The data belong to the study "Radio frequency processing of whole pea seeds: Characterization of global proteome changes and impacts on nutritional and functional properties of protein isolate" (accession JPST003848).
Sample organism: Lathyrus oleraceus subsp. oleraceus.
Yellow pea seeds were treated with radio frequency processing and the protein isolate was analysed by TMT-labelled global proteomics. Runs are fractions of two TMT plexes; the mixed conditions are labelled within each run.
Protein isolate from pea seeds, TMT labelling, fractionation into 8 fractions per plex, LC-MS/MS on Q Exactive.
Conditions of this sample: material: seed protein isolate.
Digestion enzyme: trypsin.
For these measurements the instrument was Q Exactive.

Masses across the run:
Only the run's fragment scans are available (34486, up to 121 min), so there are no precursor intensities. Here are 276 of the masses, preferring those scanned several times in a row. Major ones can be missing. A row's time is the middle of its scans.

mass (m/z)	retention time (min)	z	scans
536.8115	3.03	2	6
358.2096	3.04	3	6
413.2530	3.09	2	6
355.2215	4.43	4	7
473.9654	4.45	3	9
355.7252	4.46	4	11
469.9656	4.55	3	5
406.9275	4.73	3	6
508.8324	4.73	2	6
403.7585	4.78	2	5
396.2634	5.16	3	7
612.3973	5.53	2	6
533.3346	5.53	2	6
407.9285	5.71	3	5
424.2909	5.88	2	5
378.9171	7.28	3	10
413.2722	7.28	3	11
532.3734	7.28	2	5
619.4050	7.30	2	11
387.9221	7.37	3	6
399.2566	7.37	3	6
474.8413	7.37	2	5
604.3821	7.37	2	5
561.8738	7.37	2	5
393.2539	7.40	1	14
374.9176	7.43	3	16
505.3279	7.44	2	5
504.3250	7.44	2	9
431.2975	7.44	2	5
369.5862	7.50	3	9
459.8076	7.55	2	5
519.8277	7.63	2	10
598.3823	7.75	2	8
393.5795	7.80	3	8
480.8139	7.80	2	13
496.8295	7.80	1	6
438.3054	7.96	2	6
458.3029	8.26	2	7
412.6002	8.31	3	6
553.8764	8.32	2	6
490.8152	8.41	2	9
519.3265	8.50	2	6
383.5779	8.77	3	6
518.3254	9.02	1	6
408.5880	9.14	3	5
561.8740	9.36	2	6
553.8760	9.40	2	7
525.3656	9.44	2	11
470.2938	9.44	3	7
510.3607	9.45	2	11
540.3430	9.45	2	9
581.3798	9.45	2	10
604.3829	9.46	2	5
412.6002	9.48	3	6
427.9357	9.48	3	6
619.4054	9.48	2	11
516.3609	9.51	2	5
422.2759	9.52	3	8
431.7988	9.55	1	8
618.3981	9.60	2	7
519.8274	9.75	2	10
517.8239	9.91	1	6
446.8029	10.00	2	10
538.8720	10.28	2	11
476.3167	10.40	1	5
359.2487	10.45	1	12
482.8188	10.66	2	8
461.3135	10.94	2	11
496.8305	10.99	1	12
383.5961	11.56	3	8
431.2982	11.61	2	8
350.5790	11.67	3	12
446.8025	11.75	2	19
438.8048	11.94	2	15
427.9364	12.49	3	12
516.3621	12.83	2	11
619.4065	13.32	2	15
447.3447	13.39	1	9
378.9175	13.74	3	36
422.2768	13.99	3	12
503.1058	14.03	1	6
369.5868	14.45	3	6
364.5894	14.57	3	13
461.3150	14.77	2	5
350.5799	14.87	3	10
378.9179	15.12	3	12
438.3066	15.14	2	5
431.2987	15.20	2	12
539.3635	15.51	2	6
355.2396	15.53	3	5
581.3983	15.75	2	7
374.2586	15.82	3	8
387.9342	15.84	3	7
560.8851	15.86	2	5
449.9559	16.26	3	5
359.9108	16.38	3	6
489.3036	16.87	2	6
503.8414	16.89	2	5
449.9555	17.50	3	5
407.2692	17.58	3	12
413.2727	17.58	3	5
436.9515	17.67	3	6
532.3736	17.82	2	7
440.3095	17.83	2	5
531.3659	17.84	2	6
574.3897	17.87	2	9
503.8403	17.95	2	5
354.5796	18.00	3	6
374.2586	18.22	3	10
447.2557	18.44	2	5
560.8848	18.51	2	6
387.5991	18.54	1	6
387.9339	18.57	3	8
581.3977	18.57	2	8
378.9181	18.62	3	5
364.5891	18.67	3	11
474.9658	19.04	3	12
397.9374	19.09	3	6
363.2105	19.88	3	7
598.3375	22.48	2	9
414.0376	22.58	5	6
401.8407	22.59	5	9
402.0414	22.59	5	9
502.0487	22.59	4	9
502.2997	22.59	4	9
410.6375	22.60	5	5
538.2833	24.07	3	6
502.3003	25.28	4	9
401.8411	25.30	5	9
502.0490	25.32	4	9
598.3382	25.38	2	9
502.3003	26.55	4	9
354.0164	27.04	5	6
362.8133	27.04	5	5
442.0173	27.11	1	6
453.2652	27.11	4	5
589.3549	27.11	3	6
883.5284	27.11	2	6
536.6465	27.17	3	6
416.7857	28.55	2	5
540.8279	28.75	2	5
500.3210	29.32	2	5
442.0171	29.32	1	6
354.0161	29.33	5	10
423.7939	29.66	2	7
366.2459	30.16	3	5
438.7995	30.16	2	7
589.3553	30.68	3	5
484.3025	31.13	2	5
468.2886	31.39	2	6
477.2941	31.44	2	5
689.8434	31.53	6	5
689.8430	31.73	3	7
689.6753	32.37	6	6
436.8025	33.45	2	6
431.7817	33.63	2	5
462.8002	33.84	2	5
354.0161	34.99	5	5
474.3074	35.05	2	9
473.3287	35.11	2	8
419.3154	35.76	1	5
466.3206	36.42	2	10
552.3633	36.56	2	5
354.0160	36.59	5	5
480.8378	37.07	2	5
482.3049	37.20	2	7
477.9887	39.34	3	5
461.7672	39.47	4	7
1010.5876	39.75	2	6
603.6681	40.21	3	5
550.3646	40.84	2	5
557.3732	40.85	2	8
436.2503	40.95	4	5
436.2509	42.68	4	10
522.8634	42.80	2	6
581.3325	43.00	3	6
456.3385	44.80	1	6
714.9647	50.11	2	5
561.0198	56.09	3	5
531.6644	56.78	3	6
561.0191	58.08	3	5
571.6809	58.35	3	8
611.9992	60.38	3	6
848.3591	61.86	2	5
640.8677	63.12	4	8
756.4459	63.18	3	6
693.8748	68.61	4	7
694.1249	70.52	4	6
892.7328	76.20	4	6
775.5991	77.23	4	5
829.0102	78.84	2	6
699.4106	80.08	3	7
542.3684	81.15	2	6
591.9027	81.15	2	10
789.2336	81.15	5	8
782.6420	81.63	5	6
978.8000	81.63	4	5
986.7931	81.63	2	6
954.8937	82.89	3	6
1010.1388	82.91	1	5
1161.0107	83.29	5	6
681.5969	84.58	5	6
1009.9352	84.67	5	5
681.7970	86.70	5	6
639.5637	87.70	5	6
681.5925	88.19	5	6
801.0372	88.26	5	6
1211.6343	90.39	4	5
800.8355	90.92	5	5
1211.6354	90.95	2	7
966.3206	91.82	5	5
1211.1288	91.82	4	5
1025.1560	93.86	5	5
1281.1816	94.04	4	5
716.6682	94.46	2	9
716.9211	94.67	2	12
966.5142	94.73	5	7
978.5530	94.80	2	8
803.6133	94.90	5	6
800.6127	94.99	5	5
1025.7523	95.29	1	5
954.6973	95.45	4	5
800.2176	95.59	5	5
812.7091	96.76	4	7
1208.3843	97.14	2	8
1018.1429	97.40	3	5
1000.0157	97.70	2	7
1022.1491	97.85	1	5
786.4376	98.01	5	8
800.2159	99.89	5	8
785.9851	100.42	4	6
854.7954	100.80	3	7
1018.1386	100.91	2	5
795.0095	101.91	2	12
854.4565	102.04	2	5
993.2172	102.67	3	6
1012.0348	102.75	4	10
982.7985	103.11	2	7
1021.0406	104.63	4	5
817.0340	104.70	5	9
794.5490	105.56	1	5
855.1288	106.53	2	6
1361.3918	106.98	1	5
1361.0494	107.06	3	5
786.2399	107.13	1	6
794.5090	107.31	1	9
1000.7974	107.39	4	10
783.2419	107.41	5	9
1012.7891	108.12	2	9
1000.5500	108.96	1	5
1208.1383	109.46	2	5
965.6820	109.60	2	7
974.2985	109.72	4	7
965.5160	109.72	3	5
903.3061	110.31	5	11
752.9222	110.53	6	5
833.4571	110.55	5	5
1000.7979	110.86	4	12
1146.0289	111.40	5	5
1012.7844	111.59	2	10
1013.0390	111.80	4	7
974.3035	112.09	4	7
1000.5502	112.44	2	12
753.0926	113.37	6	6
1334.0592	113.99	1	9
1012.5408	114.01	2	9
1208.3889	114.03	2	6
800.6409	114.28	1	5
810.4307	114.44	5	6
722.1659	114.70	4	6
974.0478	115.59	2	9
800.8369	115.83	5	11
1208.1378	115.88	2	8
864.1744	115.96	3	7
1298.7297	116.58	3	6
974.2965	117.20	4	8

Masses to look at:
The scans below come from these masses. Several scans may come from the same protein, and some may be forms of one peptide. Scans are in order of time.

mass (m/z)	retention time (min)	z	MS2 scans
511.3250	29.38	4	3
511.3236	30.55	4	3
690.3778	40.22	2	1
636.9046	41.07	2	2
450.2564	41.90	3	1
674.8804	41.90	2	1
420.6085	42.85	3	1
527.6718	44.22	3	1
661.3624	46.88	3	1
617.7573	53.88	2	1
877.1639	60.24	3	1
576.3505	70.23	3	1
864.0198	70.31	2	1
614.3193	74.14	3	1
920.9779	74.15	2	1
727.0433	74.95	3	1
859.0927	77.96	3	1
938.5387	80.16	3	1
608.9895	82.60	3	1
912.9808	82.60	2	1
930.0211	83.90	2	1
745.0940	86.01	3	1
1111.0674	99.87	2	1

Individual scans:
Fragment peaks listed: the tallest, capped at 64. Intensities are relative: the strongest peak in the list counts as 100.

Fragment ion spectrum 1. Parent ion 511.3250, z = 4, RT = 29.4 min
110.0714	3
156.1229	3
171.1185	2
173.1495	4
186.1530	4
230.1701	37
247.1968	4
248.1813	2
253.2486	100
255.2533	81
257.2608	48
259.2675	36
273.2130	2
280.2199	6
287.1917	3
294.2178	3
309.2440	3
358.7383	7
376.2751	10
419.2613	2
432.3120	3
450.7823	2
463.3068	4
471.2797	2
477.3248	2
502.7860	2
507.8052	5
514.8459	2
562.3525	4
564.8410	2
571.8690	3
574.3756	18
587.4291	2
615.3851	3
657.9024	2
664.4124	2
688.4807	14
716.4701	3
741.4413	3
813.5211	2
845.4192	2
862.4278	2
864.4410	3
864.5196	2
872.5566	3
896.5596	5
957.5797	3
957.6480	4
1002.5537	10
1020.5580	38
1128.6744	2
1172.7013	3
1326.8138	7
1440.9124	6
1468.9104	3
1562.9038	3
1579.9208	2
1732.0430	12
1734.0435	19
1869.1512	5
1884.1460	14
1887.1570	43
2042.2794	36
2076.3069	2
Possible peptides: {"[TMT6plex]-K[TMT6plex]EPSGGPK[TMT6plex]PTK[TMT6plex]": "fairly confident"}
Ions assigned: cleaved tag at 230.17, b1++ at 294.22, b2++ at 358.74, y1 at 376.28, b4++ at 450.78, y2 at 477.32, b6++ at 507.81, y5++ at 514.85, y7++ at 571.87, y3 at 574.38, b1 at 587.43, y8++ at 615.39, a2 at 688.48, b2 at 716.47, b3 at 813.52, b5 at 957.58, y9 at 1326.81, a8 at 1440.91, b8 at 1468.91, parent at 2042.28

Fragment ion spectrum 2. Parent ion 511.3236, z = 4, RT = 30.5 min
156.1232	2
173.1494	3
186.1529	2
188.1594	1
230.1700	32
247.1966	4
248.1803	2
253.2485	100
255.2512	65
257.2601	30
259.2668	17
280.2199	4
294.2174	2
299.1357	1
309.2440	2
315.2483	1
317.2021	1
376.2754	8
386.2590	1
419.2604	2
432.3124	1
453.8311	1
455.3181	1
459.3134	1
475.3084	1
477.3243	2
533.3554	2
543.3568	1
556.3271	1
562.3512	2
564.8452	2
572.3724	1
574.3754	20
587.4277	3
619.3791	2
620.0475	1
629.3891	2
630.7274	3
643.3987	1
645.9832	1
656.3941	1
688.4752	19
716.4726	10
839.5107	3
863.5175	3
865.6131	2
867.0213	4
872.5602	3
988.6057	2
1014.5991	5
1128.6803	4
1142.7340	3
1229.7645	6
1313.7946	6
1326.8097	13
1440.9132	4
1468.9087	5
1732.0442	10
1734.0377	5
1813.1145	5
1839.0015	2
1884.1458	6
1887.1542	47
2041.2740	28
The same precursor as scan 1. The peaks in common include scan 1's b1, b1++, b2, b8, y1, y2, y3 and y9.
Possible peptides: {"[TMT6plex]-K[TMT6plex]EPSGGPK[TMT6plex]PTK[TMT6plex]": "confident"}
Ions assigned: cleaved tag at 230.17, b1++ at 294.22, y1 at 376.28, y2-H2O at 459.31, y2 at 477.32, y6++ at 543.36, b7++ at 556.33, y3 at 574.38, b1 at 587.43, a2 at 688.48, b2 at 716.47, b6 at 1014.60, y7 at 1142.73, y8 at 1229.76, y9 at 1326.81, a8 at 1440.91, b8 at 1468.91

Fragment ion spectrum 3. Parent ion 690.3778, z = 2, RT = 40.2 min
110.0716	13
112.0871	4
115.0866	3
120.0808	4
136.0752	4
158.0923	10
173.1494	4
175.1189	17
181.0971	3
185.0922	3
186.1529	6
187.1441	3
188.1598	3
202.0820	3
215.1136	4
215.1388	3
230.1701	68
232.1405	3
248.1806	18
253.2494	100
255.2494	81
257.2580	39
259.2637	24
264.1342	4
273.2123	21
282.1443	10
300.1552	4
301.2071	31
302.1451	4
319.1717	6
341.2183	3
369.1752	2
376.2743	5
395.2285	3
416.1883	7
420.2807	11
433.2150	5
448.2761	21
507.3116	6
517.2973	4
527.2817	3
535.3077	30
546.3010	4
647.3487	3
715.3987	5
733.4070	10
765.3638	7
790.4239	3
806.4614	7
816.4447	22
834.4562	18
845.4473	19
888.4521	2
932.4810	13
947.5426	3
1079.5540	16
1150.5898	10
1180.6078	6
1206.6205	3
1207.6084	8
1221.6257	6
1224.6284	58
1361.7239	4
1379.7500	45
Possible peptides: {"[TMT6plex]-AFSPTTINSGR": "confident"}
Ions assigned: immonium R-NH3 at 112.09, immonium F at 120.08, y1-NH3 at 158.09, y1 at 175.12, y2-NH3 at 215.11, cleaved tag at 230.17, y2 at 232.14, a1 at 273.21, int PTT-H2O at 282.14, int PTT at 300.16, b1 at 301.21, y3-NH3 at 302.15, y3 at 319.17, y4-NH3 at 416.19, a2 at 420.28, y4 at 433.22, b2 at 448.28, a3 at 507.31, b3-H2O at 517.30, int PTTIN at 527.28, b3 at 535.31, y5 at 546.30, y6 at 647.35, b5-H2O at 715.40, b5 at 733.41, a6 at 806.46, b6-H2O at 816.44, b6 at 834.46, y8 at 845.45, y9 at 932.48, b7 at 947.54, y10 at 1079.55, parent at 1379.75

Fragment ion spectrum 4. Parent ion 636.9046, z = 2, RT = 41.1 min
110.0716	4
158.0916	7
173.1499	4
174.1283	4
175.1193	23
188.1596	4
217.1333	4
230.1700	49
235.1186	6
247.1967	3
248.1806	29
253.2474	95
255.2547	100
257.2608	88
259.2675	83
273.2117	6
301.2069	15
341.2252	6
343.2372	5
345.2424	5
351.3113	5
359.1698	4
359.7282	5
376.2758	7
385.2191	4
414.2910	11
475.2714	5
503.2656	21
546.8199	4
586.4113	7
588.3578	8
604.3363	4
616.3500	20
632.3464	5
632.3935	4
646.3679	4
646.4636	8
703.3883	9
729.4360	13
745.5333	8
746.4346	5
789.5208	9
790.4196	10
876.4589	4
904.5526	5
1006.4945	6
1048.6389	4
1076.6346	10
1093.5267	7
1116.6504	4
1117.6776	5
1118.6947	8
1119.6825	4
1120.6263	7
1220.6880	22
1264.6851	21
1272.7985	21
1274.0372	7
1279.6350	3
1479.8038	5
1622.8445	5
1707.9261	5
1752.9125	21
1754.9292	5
Possible peptides: {"[TMT6plex]-ALLNGAQK[TMT6plex]": "fairly confident"}
Ions assigned: cleaved tag at 230.17, a1 at 273.21, b1 at 301.21, y1 at 376.28, b2 at 414.29, y4 at 632.39, y5 at 746.43, parent at 1272.80

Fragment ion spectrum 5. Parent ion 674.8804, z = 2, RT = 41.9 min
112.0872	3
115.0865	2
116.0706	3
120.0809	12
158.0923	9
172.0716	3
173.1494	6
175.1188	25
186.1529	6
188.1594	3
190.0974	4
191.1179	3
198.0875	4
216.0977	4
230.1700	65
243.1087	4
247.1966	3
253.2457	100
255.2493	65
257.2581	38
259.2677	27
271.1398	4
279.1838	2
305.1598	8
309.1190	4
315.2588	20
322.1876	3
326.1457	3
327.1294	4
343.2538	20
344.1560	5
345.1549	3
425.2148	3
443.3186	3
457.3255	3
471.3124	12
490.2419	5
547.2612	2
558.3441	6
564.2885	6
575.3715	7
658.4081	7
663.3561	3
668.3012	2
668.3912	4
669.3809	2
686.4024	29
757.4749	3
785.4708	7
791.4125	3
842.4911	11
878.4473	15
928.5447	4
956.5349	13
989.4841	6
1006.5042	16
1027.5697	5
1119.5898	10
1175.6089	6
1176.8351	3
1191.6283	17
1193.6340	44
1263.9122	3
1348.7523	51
Possible peptides: {"[TMT6plex]-IQSQVGNAFR": "confident"}
Ions assigned: immonium R-NH3 at 112.09, immonium F at 120.08, y1-NH3 at 158.09, y1 at 175.12, cleaved tag at 230.17, int GNA at 243.11, int VGN at 271.14, y2-NH3 at 305.16, a1 at 315.26, y2 at 322.19, int QSQ-H2O at 326.15, b1 at 343.25, int QSQ at 344.16, a2 at 443.32, b2 at 471.31, y4-NH3 at 490.24, y5-NH3 at 547.26, b3 at 558.34, y5 at 564.29, a4 at 658.41, y6 at 663.36, b4-H2O at 668.39, b4-NH3 at 669.38, b4 at 686.40, a5 at 757.47, b5 at 785.47, y7 at 791.41, b6 at 842.49, y8 at 878.45, a7 at 928.54, b7 at 956.53, y9-NH3 at 989.48, y9 at 1006.50, b8 at 1027.57, parent at 1348.75

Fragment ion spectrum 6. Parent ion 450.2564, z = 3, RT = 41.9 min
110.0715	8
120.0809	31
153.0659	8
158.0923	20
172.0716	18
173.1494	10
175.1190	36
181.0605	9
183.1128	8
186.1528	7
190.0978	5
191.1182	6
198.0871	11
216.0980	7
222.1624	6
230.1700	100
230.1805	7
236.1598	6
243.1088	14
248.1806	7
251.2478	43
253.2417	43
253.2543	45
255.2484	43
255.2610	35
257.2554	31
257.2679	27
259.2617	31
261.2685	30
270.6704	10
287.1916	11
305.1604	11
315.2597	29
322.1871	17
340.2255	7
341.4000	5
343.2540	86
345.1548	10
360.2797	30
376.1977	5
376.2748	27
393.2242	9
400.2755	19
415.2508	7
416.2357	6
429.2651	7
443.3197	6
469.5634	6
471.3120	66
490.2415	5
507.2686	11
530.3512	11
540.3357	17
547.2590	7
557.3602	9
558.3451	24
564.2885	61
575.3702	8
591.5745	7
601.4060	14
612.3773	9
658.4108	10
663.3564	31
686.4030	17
Same neutral mass as scan 5, at another charge and at about the same time. The peaks in common include that scan's b1, b2, b3, b4, y1, y2, y5 and y6.
Possible peptides: {"[TMT6plex]-IQSQVGNAFR": "confident"}
Ions assigned: immonium F at 120.08, y1-NH3 at 158.09, y1 at 175.12, cleaved tag at 230.17, int GNA at 243.11, y2-NH3 at 305.16, a1 at 315.26, y2 at 322.19, b1 at 343.25, y3-NH3 at 376.20, y3 at 393.22, a2 at 443.32, b2 at 471.31, y4-NH3 at 490.24, y4 at 507.27, a3 at 530.35, b3-H2O at 540.34, y5-NH3 at 547.26, b3 at 558.35, y5 at 564.29, a4 at 658.41, y6 at 663.36, b4 at 686.40

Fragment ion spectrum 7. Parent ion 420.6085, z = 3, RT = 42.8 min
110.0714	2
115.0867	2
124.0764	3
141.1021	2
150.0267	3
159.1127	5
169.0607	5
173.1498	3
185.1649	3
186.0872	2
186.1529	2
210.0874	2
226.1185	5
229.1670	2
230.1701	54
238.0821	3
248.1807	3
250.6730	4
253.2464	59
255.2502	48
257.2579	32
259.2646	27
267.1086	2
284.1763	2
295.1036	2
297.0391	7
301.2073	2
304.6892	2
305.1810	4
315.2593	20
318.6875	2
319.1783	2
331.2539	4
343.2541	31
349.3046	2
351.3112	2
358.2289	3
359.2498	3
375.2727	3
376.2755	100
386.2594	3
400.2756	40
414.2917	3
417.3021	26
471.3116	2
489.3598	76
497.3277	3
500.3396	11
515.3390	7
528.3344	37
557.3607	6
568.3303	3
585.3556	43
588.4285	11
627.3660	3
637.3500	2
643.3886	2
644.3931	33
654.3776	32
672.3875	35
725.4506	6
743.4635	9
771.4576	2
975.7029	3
Possible peptides: {"[TMT6plex]-IGQGSVIK[TMT6plex]": "confident"}
Ions assigned: int GQ at 186.09, cleaved tag at 230.17, a1 at 315.26, b1 at 343.25, y5-NH3++ at 358.23, y1-NH3 at 359.25, y1 at 376.28, b2 at 400.28, y2 at 489.36, a3 at 500.34, b3 at 528.33, a4 at 557.36, b4-NH3 at 568.33, b4 at 585.36, y3 at 588.43, a5 at 644.39, b5-H2O at 654.38, b5 at 672.39, a6 at 743.46, b6 at 771.46

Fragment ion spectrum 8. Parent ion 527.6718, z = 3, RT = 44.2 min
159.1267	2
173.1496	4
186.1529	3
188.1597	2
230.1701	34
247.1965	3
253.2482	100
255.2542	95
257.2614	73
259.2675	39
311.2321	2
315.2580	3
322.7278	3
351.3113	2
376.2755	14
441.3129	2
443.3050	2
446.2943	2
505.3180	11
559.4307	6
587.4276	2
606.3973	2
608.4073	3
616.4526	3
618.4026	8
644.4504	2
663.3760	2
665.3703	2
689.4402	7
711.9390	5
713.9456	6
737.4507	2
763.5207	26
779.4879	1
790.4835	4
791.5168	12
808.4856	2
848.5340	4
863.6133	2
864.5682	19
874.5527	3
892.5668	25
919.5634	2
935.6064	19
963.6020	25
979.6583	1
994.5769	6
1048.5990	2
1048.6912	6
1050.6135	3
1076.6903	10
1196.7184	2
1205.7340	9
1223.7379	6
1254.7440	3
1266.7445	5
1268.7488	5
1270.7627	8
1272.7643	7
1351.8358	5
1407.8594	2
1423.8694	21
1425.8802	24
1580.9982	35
Possible peptides: {"[TMT6plex]-K[TMT6plex]GFTALEK[TMT6plex]": "confident"}
Ions assigned: cleaved tag at 230.17, b2++ at 322.73, y1 at 376.28, y2 at 505.32, a1 at 559.43, b1 at 587.43, a2 at 616.45, y3 at 618.40, b2 at 644.45, y4 at 689.44, a3 at 763.52, y5 at 790.48, b3 at 791.52, a4 at 864.57, b4-H2O at 874.55, b4 at 892.57, a5 at 935.61, b5 at 963.60, y7 at 994.58, a6 at 1048.69, b6 at 1076.69, b7 at 1205.73, parent at 1581.00

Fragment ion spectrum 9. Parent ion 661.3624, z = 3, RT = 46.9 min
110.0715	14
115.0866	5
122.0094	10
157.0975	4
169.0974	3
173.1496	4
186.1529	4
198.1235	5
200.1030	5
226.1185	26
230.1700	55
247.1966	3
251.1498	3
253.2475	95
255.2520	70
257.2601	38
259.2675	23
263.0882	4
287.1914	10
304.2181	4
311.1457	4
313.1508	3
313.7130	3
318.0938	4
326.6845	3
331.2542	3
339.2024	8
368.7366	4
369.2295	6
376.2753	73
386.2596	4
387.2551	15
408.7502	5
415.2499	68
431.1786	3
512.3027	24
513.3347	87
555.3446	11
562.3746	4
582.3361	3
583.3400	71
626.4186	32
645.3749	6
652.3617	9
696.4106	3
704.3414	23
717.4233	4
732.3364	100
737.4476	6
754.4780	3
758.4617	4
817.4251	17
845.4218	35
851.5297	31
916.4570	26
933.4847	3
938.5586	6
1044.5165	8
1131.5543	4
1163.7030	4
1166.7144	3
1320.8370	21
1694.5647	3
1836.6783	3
Possible peptides: {"[+229.1629]-GQPAC[+45.9877]LAQSPQLHK[+229.1629]": "fairly confident"}
Ions assigned: immonium H at 110.07, int PA at 169.10, int QP-CO at 198.12, int AQ at 200.10, int QP at 226.12, cleaved tag at 230.17, int LH at 251.15, int C[+45.9877]L at 263.09, b1 at 287.19, int QSP at 313.15, y3++ at 313.71, int PAC[+45.9877] at 318.09, int PQL at 339.20, y4-NH3++ at 369.23, y1 at 376.28, a2 at 387.26, b2 at 415.25, int PAC[+45.9877]L at 431.18, b3 at 512.30, y2 at 513.33, a4 at 555.34, b4 at 583.34, y3 at 626.42, a5 at 704.34, b5 at 732.34, y4-NH3 at 737.45, y4 at 754.48, a6 at 817.43, b6 at 845.42, y5 at 851.53, b7 at 916.46, y6 at 938.56, b8 at 1044.52, b9 at 1131.55

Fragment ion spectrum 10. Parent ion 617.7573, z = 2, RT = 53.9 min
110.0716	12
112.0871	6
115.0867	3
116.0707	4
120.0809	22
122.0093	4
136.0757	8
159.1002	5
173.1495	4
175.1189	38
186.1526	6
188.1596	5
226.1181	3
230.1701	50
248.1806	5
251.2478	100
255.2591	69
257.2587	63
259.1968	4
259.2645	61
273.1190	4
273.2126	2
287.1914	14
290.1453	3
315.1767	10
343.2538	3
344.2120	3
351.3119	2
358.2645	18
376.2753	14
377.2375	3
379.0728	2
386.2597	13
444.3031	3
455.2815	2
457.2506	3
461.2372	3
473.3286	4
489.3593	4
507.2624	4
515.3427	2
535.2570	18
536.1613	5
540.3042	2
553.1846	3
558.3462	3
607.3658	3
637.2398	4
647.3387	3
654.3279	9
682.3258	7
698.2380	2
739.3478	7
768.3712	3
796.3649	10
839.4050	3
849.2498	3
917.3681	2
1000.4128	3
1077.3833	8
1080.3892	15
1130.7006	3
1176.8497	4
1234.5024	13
Possible peptides: {"[+229.1629]-GVC[+45.9877]FGGC[+45.9877]DR": "fairly confident"}
Ions assigned: immonium R-NH3 at 112.09, immonium F at 120.08, y1 at 175.12, cleaved tag at 230.17, a1 at 259.20, y2-NH3 at 273.12, b1 at 287.19, y2 at 290.15, a2 at 358.26, int GGC[+45.9877]D at 379.07, b2 at 386.26, a3 at 507.26, b3 at 535.26, y5-NH3 at 536.16, y5 at 553.18, a4 at 654.33, b4 at 682.33, b5 at 739.35, a6 at 768.37, b6 at 796.36, y7 at 849.25, parent at 1234.50

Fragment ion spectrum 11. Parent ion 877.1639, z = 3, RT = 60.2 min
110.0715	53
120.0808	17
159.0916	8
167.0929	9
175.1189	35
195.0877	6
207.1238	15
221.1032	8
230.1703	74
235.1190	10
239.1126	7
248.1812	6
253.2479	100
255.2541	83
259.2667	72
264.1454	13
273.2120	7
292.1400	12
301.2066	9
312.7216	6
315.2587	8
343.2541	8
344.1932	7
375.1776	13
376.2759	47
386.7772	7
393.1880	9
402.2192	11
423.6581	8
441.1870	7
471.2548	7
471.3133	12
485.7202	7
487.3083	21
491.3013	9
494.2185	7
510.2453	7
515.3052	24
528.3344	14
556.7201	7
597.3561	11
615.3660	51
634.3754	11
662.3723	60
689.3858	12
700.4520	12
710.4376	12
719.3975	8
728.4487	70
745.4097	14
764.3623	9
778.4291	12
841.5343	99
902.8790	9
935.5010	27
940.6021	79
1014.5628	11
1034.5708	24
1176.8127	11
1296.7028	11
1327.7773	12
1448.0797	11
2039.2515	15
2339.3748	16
Possible peptides: {"[TMT6plex]-IGAGSLLVPGHTYVVGTGTQDK[TMT6plex] at M+1": "confident"}
Ions assigned: immonium H at 110.07, cleaved tag at 230.17, int PGH at 292.14, a1 at 315.26, b1 at 343.25, y1 at 376.28, int PGHT at 393.19, b3 at 471.31, y2 at 491.30, b4 at 528.33, b5-H2O at 597.36, b5 at 615.37, a6 at 700.45, b6-H2O at 710.44, b6 at 728.45, b7 at 841.53, y7 at 935.50, b8 at 940.60, y8 at 1034.57, y10 at 1296.70

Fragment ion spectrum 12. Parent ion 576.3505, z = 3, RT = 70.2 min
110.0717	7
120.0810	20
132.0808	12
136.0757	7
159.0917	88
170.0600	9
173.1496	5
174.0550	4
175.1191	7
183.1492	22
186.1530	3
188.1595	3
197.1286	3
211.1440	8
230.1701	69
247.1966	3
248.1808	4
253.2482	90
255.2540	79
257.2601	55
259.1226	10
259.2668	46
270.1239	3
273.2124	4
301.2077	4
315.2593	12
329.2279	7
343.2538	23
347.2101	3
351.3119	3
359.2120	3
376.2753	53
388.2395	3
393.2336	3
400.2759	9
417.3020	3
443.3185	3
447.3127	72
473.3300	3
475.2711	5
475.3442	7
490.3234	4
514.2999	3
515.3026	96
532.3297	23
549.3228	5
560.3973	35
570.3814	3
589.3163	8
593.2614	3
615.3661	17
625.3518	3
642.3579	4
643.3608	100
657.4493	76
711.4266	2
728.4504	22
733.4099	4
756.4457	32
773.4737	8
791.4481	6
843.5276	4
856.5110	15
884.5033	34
Possible peptides: {"[TMT6plex]-IGDQIQWPLAK[TMT6plex]": "confident"}
Ions assigned: immonium W at 159.09, int PL-CO at 183.15, int PL at 211.14, cleaved tag at 230.17, a1 at 315.26, y4++ at 329.23, b1 at 343.25, y1 at 376.28, b2 at 400.28, y2 at 447.31, b3 at 515.30, y3 at 560.40, a4 at 615.37, b4-H2O at 625.35, b4 at 643.36, y4 at 657.45, a5 at 728.45, b5 at 756.45, y5 at 843.53, a6 at 856.51, b6 at 884.50

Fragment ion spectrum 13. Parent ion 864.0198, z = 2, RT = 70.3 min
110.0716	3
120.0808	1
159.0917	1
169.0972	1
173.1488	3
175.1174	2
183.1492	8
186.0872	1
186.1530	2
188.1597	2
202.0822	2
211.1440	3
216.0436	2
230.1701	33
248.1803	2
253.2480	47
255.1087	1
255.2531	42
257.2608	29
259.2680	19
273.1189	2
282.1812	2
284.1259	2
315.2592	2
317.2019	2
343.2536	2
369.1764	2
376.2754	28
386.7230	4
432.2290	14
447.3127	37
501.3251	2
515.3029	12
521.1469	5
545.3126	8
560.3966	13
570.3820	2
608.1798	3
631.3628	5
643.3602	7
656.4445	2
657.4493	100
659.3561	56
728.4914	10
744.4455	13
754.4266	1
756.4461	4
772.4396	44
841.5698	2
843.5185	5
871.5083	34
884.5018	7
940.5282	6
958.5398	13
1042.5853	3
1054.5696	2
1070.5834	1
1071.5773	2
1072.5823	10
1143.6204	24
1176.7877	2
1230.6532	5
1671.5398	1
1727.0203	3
The same neutral mass as scan 12, at another charge and at about the same time. The peaks in common include that scan's b3, b4, b5, b6, y1, y2, y3 and y4.
Possible peptides: {"[TMT6plex]-IGDQIQWPLAK[TMT6plex]": "confident"}
Ions assigned: immonium W at 159.09, cleaved tag at 230.17, int PLA at 282.18, a1 at 315.26, b1 at 343.25, y1 at 376.28, y2 at 447.31, b3 at 515.30, y3 at 560.40, b4 at 643.36, y4 at 657.45, b5 at 756.45, b6 at 884.50, a7 at 1042.59, b7 at 1070.58, b7 iso1 at 1071.58, parent at 1727.02

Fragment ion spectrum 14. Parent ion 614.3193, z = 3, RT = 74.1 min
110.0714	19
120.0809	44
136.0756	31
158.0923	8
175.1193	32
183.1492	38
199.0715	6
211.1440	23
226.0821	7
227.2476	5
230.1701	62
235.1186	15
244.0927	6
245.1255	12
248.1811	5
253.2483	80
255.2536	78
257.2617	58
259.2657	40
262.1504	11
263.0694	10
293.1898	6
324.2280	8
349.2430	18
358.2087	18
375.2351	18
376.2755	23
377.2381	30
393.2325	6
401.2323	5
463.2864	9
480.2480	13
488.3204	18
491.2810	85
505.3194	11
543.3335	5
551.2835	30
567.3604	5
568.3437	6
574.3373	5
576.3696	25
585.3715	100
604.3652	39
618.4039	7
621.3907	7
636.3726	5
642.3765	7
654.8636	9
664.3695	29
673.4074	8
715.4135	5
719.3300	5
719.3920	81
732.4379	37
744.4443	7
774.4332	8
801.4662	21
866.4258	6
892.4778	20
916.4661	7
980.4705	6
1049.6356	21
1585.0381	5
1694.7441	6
Possible peptides: {"[TMT6plex]-FNIDM[Oxidation]NEFPILSR": "confident"}
Ions assigned: immonium F at 120.08, y1-NH3 at 158.09, y1 at 175.12, int PI-CO at 183.15, int PI at 211.14, int NE-H2O at 226.08, cleaved tag at 230.17, int NE at 244.09, y2-NH3 at 245.13, y2 at 262.15, int DM[Oxidation] at 263.07, y5++ at 293.19, int PIL at 324.23, a1 at 349.24, y3-NH3 at 358.21, y3 at 375.24, b1 at 377.24, a2 at 463.29, y4 at 488.32, b2 at 491.28, y5-H2O at 567.36, y5-NH3 at 568.34, a3 at 576.37, y5 at 585.37, b3 at 604.37, y6-NH3 at 715.41, b4 at 719.39, y6 at 732.44, b5 at 866.43, b6-CH4SO at 916.47, b6 at 980.47
Probable co-eluting peptide: [TMT6plex]-TVSGVAGPLVILEK[TMT6plex] (3+), giving y1 at 376.28, y2 at 505.32, b4 at 574.34, y3 at 618.40, b5 at 673.41, b6 at 744.44, b7 at 801.47

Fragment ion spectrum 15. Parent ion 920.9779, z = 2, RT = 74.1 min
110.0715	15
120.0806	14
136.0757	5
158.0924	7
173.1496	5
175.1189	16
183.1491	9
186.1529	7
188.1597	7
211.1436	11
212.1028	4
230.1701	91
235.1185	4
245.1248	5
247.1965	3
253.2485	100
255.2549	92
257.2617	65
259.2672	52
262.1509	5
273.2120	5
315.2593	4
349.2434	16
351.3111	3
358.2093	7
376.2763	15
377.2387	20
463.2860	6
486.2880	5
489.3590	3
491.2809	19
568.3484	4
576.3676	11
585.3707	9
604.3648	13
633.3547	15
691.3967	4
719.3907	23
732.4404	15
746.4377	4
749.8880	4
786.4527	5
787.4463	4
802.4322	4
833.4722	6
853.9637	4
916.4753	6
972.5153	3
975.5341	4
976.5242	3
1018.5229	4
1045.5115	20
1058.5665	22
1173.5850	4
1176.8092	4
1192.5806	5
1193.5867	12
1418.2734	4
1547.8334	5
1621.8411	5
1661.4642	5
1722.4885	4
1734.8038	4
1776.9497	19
The same neutral mass as scan 14, in a different charge state and at about the same time. Recurring here: that scan's b1, b2, b3, b4, y1, y2, y5 and y6.
Possible peptides: {"[TMT6plex]-FNIDM[Oxidation]NEFPILSR": "confident"}
Ions assigned: immonium F at 120.08, y1-NH3 at 158.09, y1 at 175.12, cleaved tag at 230.17, y2-NH3 at 245.12, y2 at 262.15, a1 at 349.24, y3-NH3 at 358.21, b1 at 377.24, a2 at 463.29, b2 at 491.28, y5-NH3 at 568.35, a3 at 576.37, y5 at 585.37, b3 at 604.36, a4 at 691.40, b4 at 719.39, y6 at 732.44, b5-CH4SO at 802.43, b6-CH4SO at 916.48, y8 at 975.53, b7-CH4SO at 1045.51, y9-CH4SO at 1058.57, y10-CH4SO at 1173.59, b8-CH4SO at 1192.58

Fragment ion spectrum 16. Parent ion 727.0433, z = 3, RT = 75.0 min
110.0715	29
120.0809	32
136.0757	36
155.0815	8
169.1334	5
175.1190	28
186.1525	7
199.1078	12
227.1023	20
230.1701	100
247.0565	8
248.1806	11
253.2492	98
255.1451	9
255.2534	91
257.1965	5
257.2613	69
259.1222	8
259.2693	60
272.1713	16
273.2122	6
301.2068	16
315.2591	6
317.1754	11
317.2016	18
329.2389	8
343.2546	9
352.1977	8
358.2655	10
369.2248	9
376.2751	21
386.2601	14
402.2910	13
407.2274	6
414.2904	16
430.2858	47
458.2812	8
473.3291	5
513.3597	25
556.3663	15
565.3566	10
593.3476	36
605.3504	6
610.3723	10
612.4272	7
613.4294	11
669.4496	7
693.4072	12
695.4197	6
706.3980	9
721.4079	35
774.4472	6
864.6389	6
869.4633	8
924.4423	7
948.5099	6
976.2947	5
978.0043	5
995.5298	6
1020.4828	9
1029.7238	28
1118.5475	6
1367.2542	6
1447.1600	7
Possible peptides: {"[TMT6plex]-LDFTYNSNNWGVGLPPR": "confident"}
Ions assigned: immonium F at 120.08, immonium Y at 136.08, y1 at 175.12, cleaved tag at 230.17, y2-NH3 at 255.15, y2 at 272.17, a1 at 315.26, b1 at 343.25, y3-NH3 at 352.20, y3 at 369.22, a2 at 430.29, b2 at 458.28, b3 at 605.35, y7 at 695.42, b4 at 706.40, b5 at 869.46

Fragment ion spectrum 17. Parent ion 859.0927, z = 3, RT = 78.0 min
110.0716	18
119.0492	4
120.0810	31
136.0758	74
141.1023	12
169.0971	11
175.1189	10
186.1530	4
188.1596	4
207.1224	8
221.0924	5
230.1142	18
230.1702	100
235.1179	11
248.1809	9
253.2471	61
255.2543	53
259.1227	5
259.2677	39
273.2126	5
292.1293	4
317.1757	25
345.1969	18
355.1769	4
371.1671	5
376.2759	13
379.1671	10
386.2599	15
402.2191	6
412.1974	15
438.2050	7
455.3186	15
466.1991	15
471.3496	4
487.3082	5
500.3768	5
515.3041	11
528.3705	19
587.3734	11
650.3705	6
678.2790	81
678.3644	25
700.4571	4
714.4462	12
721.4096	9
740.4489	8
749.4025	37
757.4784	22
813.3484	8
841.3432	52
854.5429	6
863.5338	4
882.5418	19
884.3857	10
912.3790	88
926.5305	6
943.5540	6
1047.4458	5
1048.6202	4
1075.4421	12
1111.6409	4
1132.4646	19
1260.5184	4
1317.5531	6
Possible peptides: {"[+229.1629]-C[+45.9877]SPDYAYGAGGFPAWGIK[+229.1629]PN": "fairly confident"}
Ions assigned: immonium F at 120.08, immonium Y at 136.08, int PA-CO at 141.10, int PA at 169.10, int YG at 221.09, y2 at 230.11, cleaved tag at 230.17, int AYG at 292.13, int PAW at 355.18, b1 at 379.17, int PAWG at 412.20, a2 at 438.21, int K[+229.1629]P at 455.32, b2 at 466.20, int IK[+229.1629] at 471.35, int GIK[+229.1629] at 528.37, y3 at 587.37, b4 at 678.28, y11-NH3++ at 678.36, y4 at 700.46, int WGIK[+229.1629] at 714.45, y5-NH3 at 740.45, y5 at 757.48, a5 at 813.35, b5 at 841.34, int PAWGIK[+229.1629] at 882.54, a6 at 884.39, b6 at 912.38, y6-NH3 at 926.53, y6 at 943.55, a7 at 1047.45, b7 at 1075.44, y8 at 1111.64, b8 at 1132.46, b10 at 1260.52, b11 at 1317.55

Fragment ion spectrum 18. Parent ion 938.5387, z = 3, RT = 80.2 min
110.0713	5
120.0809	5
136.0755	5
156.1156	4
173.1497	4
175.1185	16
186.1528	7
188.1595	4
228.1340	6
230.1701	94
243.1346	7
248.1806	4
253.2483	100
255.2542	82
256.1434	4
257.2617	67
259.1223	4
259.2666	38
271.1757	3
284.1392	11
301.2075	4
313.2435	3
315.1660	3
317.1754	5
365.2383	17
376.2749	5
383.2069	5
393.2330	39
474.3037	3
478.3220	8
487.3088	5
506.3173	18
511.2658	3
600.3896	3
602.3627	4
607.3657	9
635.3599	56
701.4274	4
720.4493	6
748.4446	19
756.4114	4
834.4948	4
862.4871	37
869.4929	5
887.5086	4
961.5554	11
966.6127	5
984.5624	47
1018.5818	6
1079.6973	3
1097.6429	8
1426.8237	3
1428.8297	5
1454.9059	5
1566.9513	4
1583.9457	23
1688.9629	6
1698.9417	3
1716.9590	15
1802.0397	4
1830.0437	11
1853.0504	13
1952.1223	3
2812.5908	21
Possible peptides: {"[TMT6plex]-YIEINVGPDEK[TMT6plex]LPWVQSVIR": "confident"}
Ions assigned: immonium Y at 136.08, y1 at 175.12, int IN at 228.13, cleaved tag at 230.17, int IE at 243.13, int PW-CO at 256.14, y2-NH3 at 271.18, int PW at 284.14, int VQS at 315.17, a1 at 365.24, int PWV at 383.21, b1 at 393.23, y4 at 474.30, a2 at 478.32, int EK[TMT6plex] at 487.31, b2 at 506.32, int PWVQ at 511.27, int EK[TMT6plex]L at 600.39, y5 at 602.36, a3 at 607.37, b3 at 635.36, y6 at 701.43, a4 at 720.45, b4 at 748.44, a5 at 834.49, b5 at 862.49, y7-H2O at 869.49, y7 at 887.51, b6 at 961.56, y8 at 984.56, b7 at 1018.58, y9 at 1097.64, y10 at 1454.91, y11 at 1583.95, a11 at 1688.96, b11 at 1716.96, a12 at 1802.04, b12 at 1830.04, y14 at 1853.05, y15 at 1952.12

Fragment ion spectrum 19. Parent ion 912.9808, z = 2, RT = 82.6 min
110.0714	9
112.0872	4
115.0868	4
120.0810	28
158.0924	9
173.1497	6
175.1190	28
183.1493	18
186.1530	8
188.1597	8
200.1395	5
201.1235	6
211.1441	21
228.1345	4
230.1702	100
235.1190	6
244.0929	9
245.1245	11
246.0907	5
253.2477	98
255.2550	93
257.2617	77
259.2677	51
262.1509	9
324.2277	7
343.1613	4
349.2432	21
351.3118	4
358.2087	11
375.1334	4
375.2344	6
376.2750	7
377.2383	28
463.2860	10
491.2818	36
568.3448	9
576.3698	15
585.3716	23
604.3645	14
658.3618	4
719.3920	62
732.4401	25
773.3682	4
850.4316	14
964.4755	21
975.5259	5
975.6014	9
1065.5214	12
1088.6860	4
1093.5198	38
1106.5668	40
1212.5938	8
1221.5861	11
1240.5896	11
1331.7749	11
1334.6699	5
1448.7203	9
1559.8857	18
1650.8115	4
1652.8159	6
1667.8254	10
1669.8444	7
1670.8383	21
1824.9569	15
Relative to scan 14, the neutral mass is about 15.99 Da lighter. Shared peaks include that scan's b2, b3, b4, y1, y2, y3, y5 and y6. Moved by the same mass: scan 14's b5 to 850.43, b6 to 964.48.
Possible peptides: {"[TMT6plex]-FNIDMNEFPILSR": "confident"}
Ions assigned: immonium R-NH3 at 112.09, immonium F at 120.08, y1-NH3 at 158.09, y1 at 175.12, int PI-CO at 183.15, int NI-CO at 200.14, int LS at 201.12, int PI at 211.14, int NI at 228.13, cleaved tag at 230.17, int NE at 244.09, y2-NH3 at 245.12, int MN at 246.09, y2 at 262.15, int PIL at 324.23, int NID at 343.16, a1 at 349.24, y3-NH3 at 358.21, int MNE at 375.13, y3 at 375.23, b1 at 377.24, a2 at 463.29, b2 at 491.28, y5-NH3 at 568.34, a3 at 576.37, y5 at 585.37, b3 at 604.36, b4 at 719.39, y6 at 732.44, b5 at 850.43, b6 at 964.48, y8 at 975.53, a7 at 1065.52, b7 at 1093.52, y9 at 1106.57, a8 at 1212.59, y10 at 1221.59, b8 at 1240.59, y11 at 1334.67, y12 at 1448.72, parent at 1824.96

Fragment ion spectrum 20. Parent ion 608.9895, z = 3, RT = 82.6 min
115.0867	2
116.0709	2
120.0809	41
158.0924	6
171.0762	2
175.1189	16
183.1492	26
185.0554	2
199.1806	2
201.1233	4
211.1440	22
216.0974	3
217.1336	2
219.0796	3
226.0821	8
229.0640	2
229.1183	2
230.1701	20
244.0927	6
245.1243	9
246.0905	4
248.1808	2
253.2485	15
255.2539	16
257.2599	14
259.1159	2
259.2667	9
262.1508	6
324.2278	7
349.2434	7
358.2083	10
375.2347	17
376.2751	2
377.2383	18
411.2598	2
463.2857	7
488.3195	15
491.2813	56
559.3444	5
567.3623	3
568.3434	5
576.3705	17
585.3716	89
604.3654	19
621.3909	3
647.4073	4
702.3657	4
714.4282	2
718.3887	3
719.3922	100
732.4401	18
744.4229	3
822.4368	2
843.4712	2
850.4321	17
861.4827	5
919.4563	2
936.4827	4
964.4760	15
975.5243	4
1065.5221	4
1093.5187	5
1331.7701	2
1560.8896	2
Same neutral mass as scan 19, in a different charge state and at about the same time. Recurring here: scan 19's b6, b7, y1, y2, y3, y5, y6 and y8.
Possible peptides: {"[TMT6plex]-FNIDMNEFPILSR": "confident"}
Ions assigned: immonium F at 120.08, y1-NH3 at 158.09, y1 at 175.12, int PI-CO at 183.15, int LS at 201.12, int PI at 211.14, int NE-CO at 216.10, int NE-H2O at 226.08, int ID at 229.12, cleaved tag at 230.17, int NE at 244.09, y2-NH3 at 245.12, int MN at 246.09, y2 at 262.15, int PIL at 324.23, a1 at 349.24, y3-NH3 at 358.21, y3 at 375.23, b1 at 377.24, int PILS at 411.26, a2 at 463.29, y4 at 488.32, b2 at 491.28, y5-H2O at 567.36, y5-NH3 at 568.34, a3 at 576.37, y5 at 585.37, b3 at 604.37, b4-NH3 at 702.37, y6-H2O at 714.43, b4 at 719.39, y6 at 732.44, a5 at 822.44, y7-H2O at 843.47, b5 at 850.43, y7 at 861.48, a6 at 936.48, b6 at 964.48, y8 at 975.52, a7 at 1065.52, b7 at 1093.52

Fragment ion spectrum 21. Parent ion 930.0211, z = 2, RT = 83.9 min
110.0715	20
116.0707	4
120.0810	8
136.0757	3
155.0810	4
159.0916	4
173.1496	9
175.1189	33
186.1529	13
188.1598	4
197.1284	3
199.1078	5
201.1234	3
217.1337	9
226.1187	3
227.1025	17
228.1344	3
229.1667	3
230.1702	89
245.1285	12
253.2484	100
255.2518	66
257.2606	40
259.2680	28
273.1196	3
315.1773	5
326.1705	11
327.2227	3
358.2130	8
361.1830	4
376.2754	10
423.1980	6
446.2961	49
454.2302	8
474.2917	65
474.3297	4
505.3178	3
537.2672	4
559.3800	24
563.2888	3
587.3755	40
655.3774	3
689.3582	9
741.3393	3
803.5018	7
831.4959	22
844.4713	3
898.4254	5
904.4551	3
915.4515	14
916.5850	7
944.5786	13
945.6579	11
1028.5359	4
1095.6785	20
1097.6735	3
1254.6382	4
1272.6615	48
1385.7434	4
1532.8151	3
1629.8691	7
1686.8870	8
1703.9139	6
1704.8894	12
Possible peptides: {"[TMT6plex]-PFLPFLPEVQTADR": "confident"}
Ions assigned: immonium F at 120.08, y1 at 175.12, cleaved tag at 230.17, y2-NH3 at 273.12, int PEV at 326.17, b1 at 327.22, int FLP at 358.21, y3 at 361.18, a2 at 446.30, int PEVQ at 454.23, b2 at 474.29, a3 at 559.38, b3 at 587.38, y6 at 689.36, a5 at 803.50, b5 at 831.50, y8-NH3 at 898.43, y8 at 915.45, a6 at 916.59, b6 at 944.58, y9 at 1028.54, y11-H2O at 1254.64, y11 at 1272.66, y12 at 1385.74, y13 at 1532.82

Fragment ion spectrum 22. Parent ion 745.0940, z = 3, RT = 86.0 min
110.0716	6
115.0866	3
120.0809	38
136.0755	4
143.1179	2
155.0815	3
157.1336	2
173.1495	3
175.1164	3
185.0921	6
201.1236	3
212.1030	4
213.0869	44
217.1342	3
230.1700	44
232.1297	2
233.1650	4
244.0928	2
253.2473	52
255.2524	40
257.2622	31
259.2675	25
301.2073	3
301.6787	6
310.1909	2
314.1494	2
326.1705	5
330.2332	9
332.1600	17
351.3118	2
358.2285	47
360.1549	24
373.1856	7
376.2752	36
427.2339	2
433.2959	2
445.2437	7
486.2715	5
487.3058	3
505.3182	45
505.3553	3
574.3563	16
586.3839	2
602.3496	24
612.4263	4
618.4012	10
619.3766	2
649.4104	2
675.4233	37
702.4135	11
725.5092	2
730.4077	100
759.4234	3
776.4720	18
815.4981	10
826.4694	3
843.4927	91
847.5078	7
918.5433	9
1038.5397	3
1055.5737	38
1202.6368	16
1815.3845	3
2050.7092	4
Possible peptides: {"[TMT6plex]-QPFQLPDFIAATGIEK[TMT6plex]": "confident"}
Ions assigned: immonium F at 120.08, int PD-CO at 185.09, int PD at 213.09, cleaved tag at 230.17, int LPD at 326.17, a1 at 330.23, b1 at 358.23, int PDF at 360.15, int PFQ at 373.19, y1 at 376.28, int PFQL at 486.27, y2-H2O at 487.31, y2 at 505.32, a3 at 574.36, b3 at 602.35, y3 at 618.40, y4 at 675.42, a4 at 702.41, b4 at 730.41, y5 at 776.47, a5 at 815.50, b5-NH3 at 826.47, b5 at 843.49, y6 at 847.51, y7 at 918.54, b7-NH3 at 1038.54, b7 at 1055.57, b8 at 1202.64

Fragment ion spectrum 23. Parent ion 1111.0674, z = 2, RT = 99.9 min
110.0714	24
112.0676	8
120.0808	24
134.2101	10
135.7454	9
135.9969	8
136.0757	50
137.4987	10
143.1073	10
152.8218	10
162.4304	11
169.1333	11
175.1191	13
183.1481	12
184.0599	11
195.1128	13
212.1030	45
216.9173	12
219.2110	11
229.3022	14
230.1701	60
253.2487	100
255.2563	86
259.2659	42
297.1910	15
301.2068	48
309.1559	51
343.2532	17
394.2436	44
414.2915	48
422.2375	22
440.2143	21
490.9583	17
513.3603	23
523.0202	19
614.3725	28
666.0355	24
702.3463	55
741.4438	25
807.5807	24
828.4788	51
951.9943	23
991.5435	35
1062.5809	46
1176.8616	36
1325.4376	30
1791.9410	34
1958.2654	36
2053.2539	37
Possible peptides: {"[TMT6plex]-AIVNNSYAYFFPPNIDF": "confident"}
Ions assigned: immonium F at 120.08, immonium Y at 136.08, cleaved tag at 230.17, b1 at 301.21, int PPN at 309.16, b2 at 414.29, int PPNI at 422.24, int PNID at 440.21, b3 at 513.36, y6 at 702.35, b5 at 741.44, b6 at 828.48, b7 at 991.54, b8 at 1062.58

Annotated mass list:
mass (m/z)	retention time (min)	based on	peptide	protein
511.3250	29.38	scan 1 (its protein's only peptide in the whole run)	[TMT6plex]-K[TMT6plex]EPSGGPK[TMT6plex]PTK[TMT6plex]	Elongation factor 1-alpha (A0A9D4WEL5) (rests on one peptide)
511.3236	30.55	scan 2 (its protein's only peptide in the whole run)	[TMT6plex]-K[TMT6plex]EPSGGPK[TMT6plex]PTK[TMT6plex]	Elongation factor 1-alpha (A0A9D4WEL5) (rests on one peptide)
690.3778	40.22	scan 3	[TMT6plex]-AFSPTTINSGR	Protein transport protein Sec61 subunit alpha (A0A9D4XHE8)
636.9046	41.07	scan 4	[TMT6plex]-ALLNGAQK[TMT6plex]	Protein transport protein Sec61 subunit alpha (A0A9D4XHE8)
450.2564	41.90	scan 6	[TMT6plex]-IQSQVGNAFR	aspartate--tRNA ligase (A0A9D4W273)
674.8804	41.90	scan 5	[TMT6plex]-IQSQVGNAFR	aspartate--tRNA ligase (A0A9D4W273)
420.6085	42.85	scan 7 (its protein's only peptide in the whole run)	[TMT6plex]-IGQGSVIK[TMT6plex]	peptidylprolyl isomerase (A0A9D5BRB5) (rests on one peptide)
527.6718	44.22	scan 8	[TMT6plex]-K[TMT6plex]GFTALEK[TMT6plex]	glutathione transferase (A0A9D4X6F4)
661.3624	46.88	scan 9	[+229.1629]-GQPAC[+45.9877]LAQSPQLHK[+229.1629]	aspartate--tRNA ligase (A0A9D4W273)
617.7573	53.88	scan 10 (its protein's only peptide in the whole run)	[+229.1629]-GVC[+45.9877]FGGC[+45.9877]DR	PI230 (rests on one peptide)
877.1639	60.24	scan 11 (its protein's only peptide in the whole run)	[TMT6plex]-IGAGSLLVPGHTYVVGTGTQDK[TMT6plex] at M+1	PSP proline-rich domain-containing protein (A0A9D5BR06) (rests on one peptide)
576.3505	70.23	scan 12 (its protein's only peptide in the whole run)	[TMT6plex]-IGDQIQWPLAK[TMT6plex]	Senescence domain-containing protein (A0A9D4VPY0) (rests on one peptide)
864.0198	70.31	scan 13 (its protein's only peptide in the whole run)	[TMT6plex]-IGDQIQWPLAK[TMT6plex]	Senescence domain-containing protein (A0A9D4VPY0) (rests on one peptide)
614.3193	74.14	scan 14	[TMT6plex]-FNIDM[Oxidation]NEFPILSR	glutathione transferase (A0A9D4X6F4)
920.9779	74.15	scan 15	[TMT6plex]-FNIDM[Oxidation]NEFPILSR	glutathione transferase (A0A9D4X6F4)
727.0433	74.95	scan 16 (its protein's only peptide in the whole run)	[TMT6plex]-LDFTYNSNNWGVGLPPR	Pullulanase 1 (A0A9D4WD95) (rests on one peptide)
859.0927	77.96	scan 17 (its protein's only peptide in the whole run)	[+229.1629]-C[+45.9877]SPDYAYGAGGFPAWGIK[+229.1629]PN	peptidylprolyl isomerase (A0A9D5BRB5) (rests on one peptide)
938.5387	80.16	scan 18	[TMT6plex]-YIEINVGPDEK[TMT6plex]LPWVQSVIR	glutathione transferase (A0A9D4X6F4)
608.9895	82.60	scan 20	[TMT6plex]-FNIDMNEFPILSR	glutathione transferase (A0A9D4X6F4)
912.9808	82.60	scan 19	[TMT6plex]-FNIDMNEFPILSR	glutathione transferase (A0A9D4X6F4)
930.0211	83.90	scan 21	[TMT6plex]-PFLPFLPEVQTADR	Protein transport protein Sec61 subunit alpha (A0A9D4XHE8)
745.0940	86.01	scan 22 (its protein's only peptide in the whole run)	[TMT6plex]-QPFQLPDFIAATGIEK[TMT6plex]	PSP proline-rich domain-containing protein (A0A9D5BR06) (rests on one peptide)
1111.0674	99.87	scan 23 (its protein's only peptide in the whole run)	[TMT6plex]-AIVNNSYAYFFPPNIDF	Transmembrane protein (A0A9D5A412) (rests on one peptide)

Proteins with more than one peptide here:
- Scans 3, 4 and 21: 3 peptides of Protein transport protein Sec61 subunit alpha (KIW84_044095, A0A9D4XHE8). These scans cover residues 13-26, 113-120 and 198-208 of its 476 residues.
- Scans 5, 6 and 9: 2 peptides of aspartate--tRNA ligase (KIW84_060721, A0A9D4W273). These scans cover residues 235-244 and 278-291 of its 538 residues.
- Scans 7 and 17: 2 peptides of peptidylprolyl isomerase (KIW84_015691, A0A9D5BRB5). These scans cover residues 54-61 and 80-99 of its 112 residues.
- Scans 8, 14, 15, 18, 19 and 20: 3 peptides of glutathione transferase (KIW84_040046, A0A9D4X6F4). These scans cover residues 171-198 and 231-243 of its 271 residues.
- Scans 11 and 22: 2 peptides of PSP proline-rich domain-containing protein (KIW84_015466, A0A9D5BR06). These scans cover residues 219-234 and 478-499 of its 660 residues.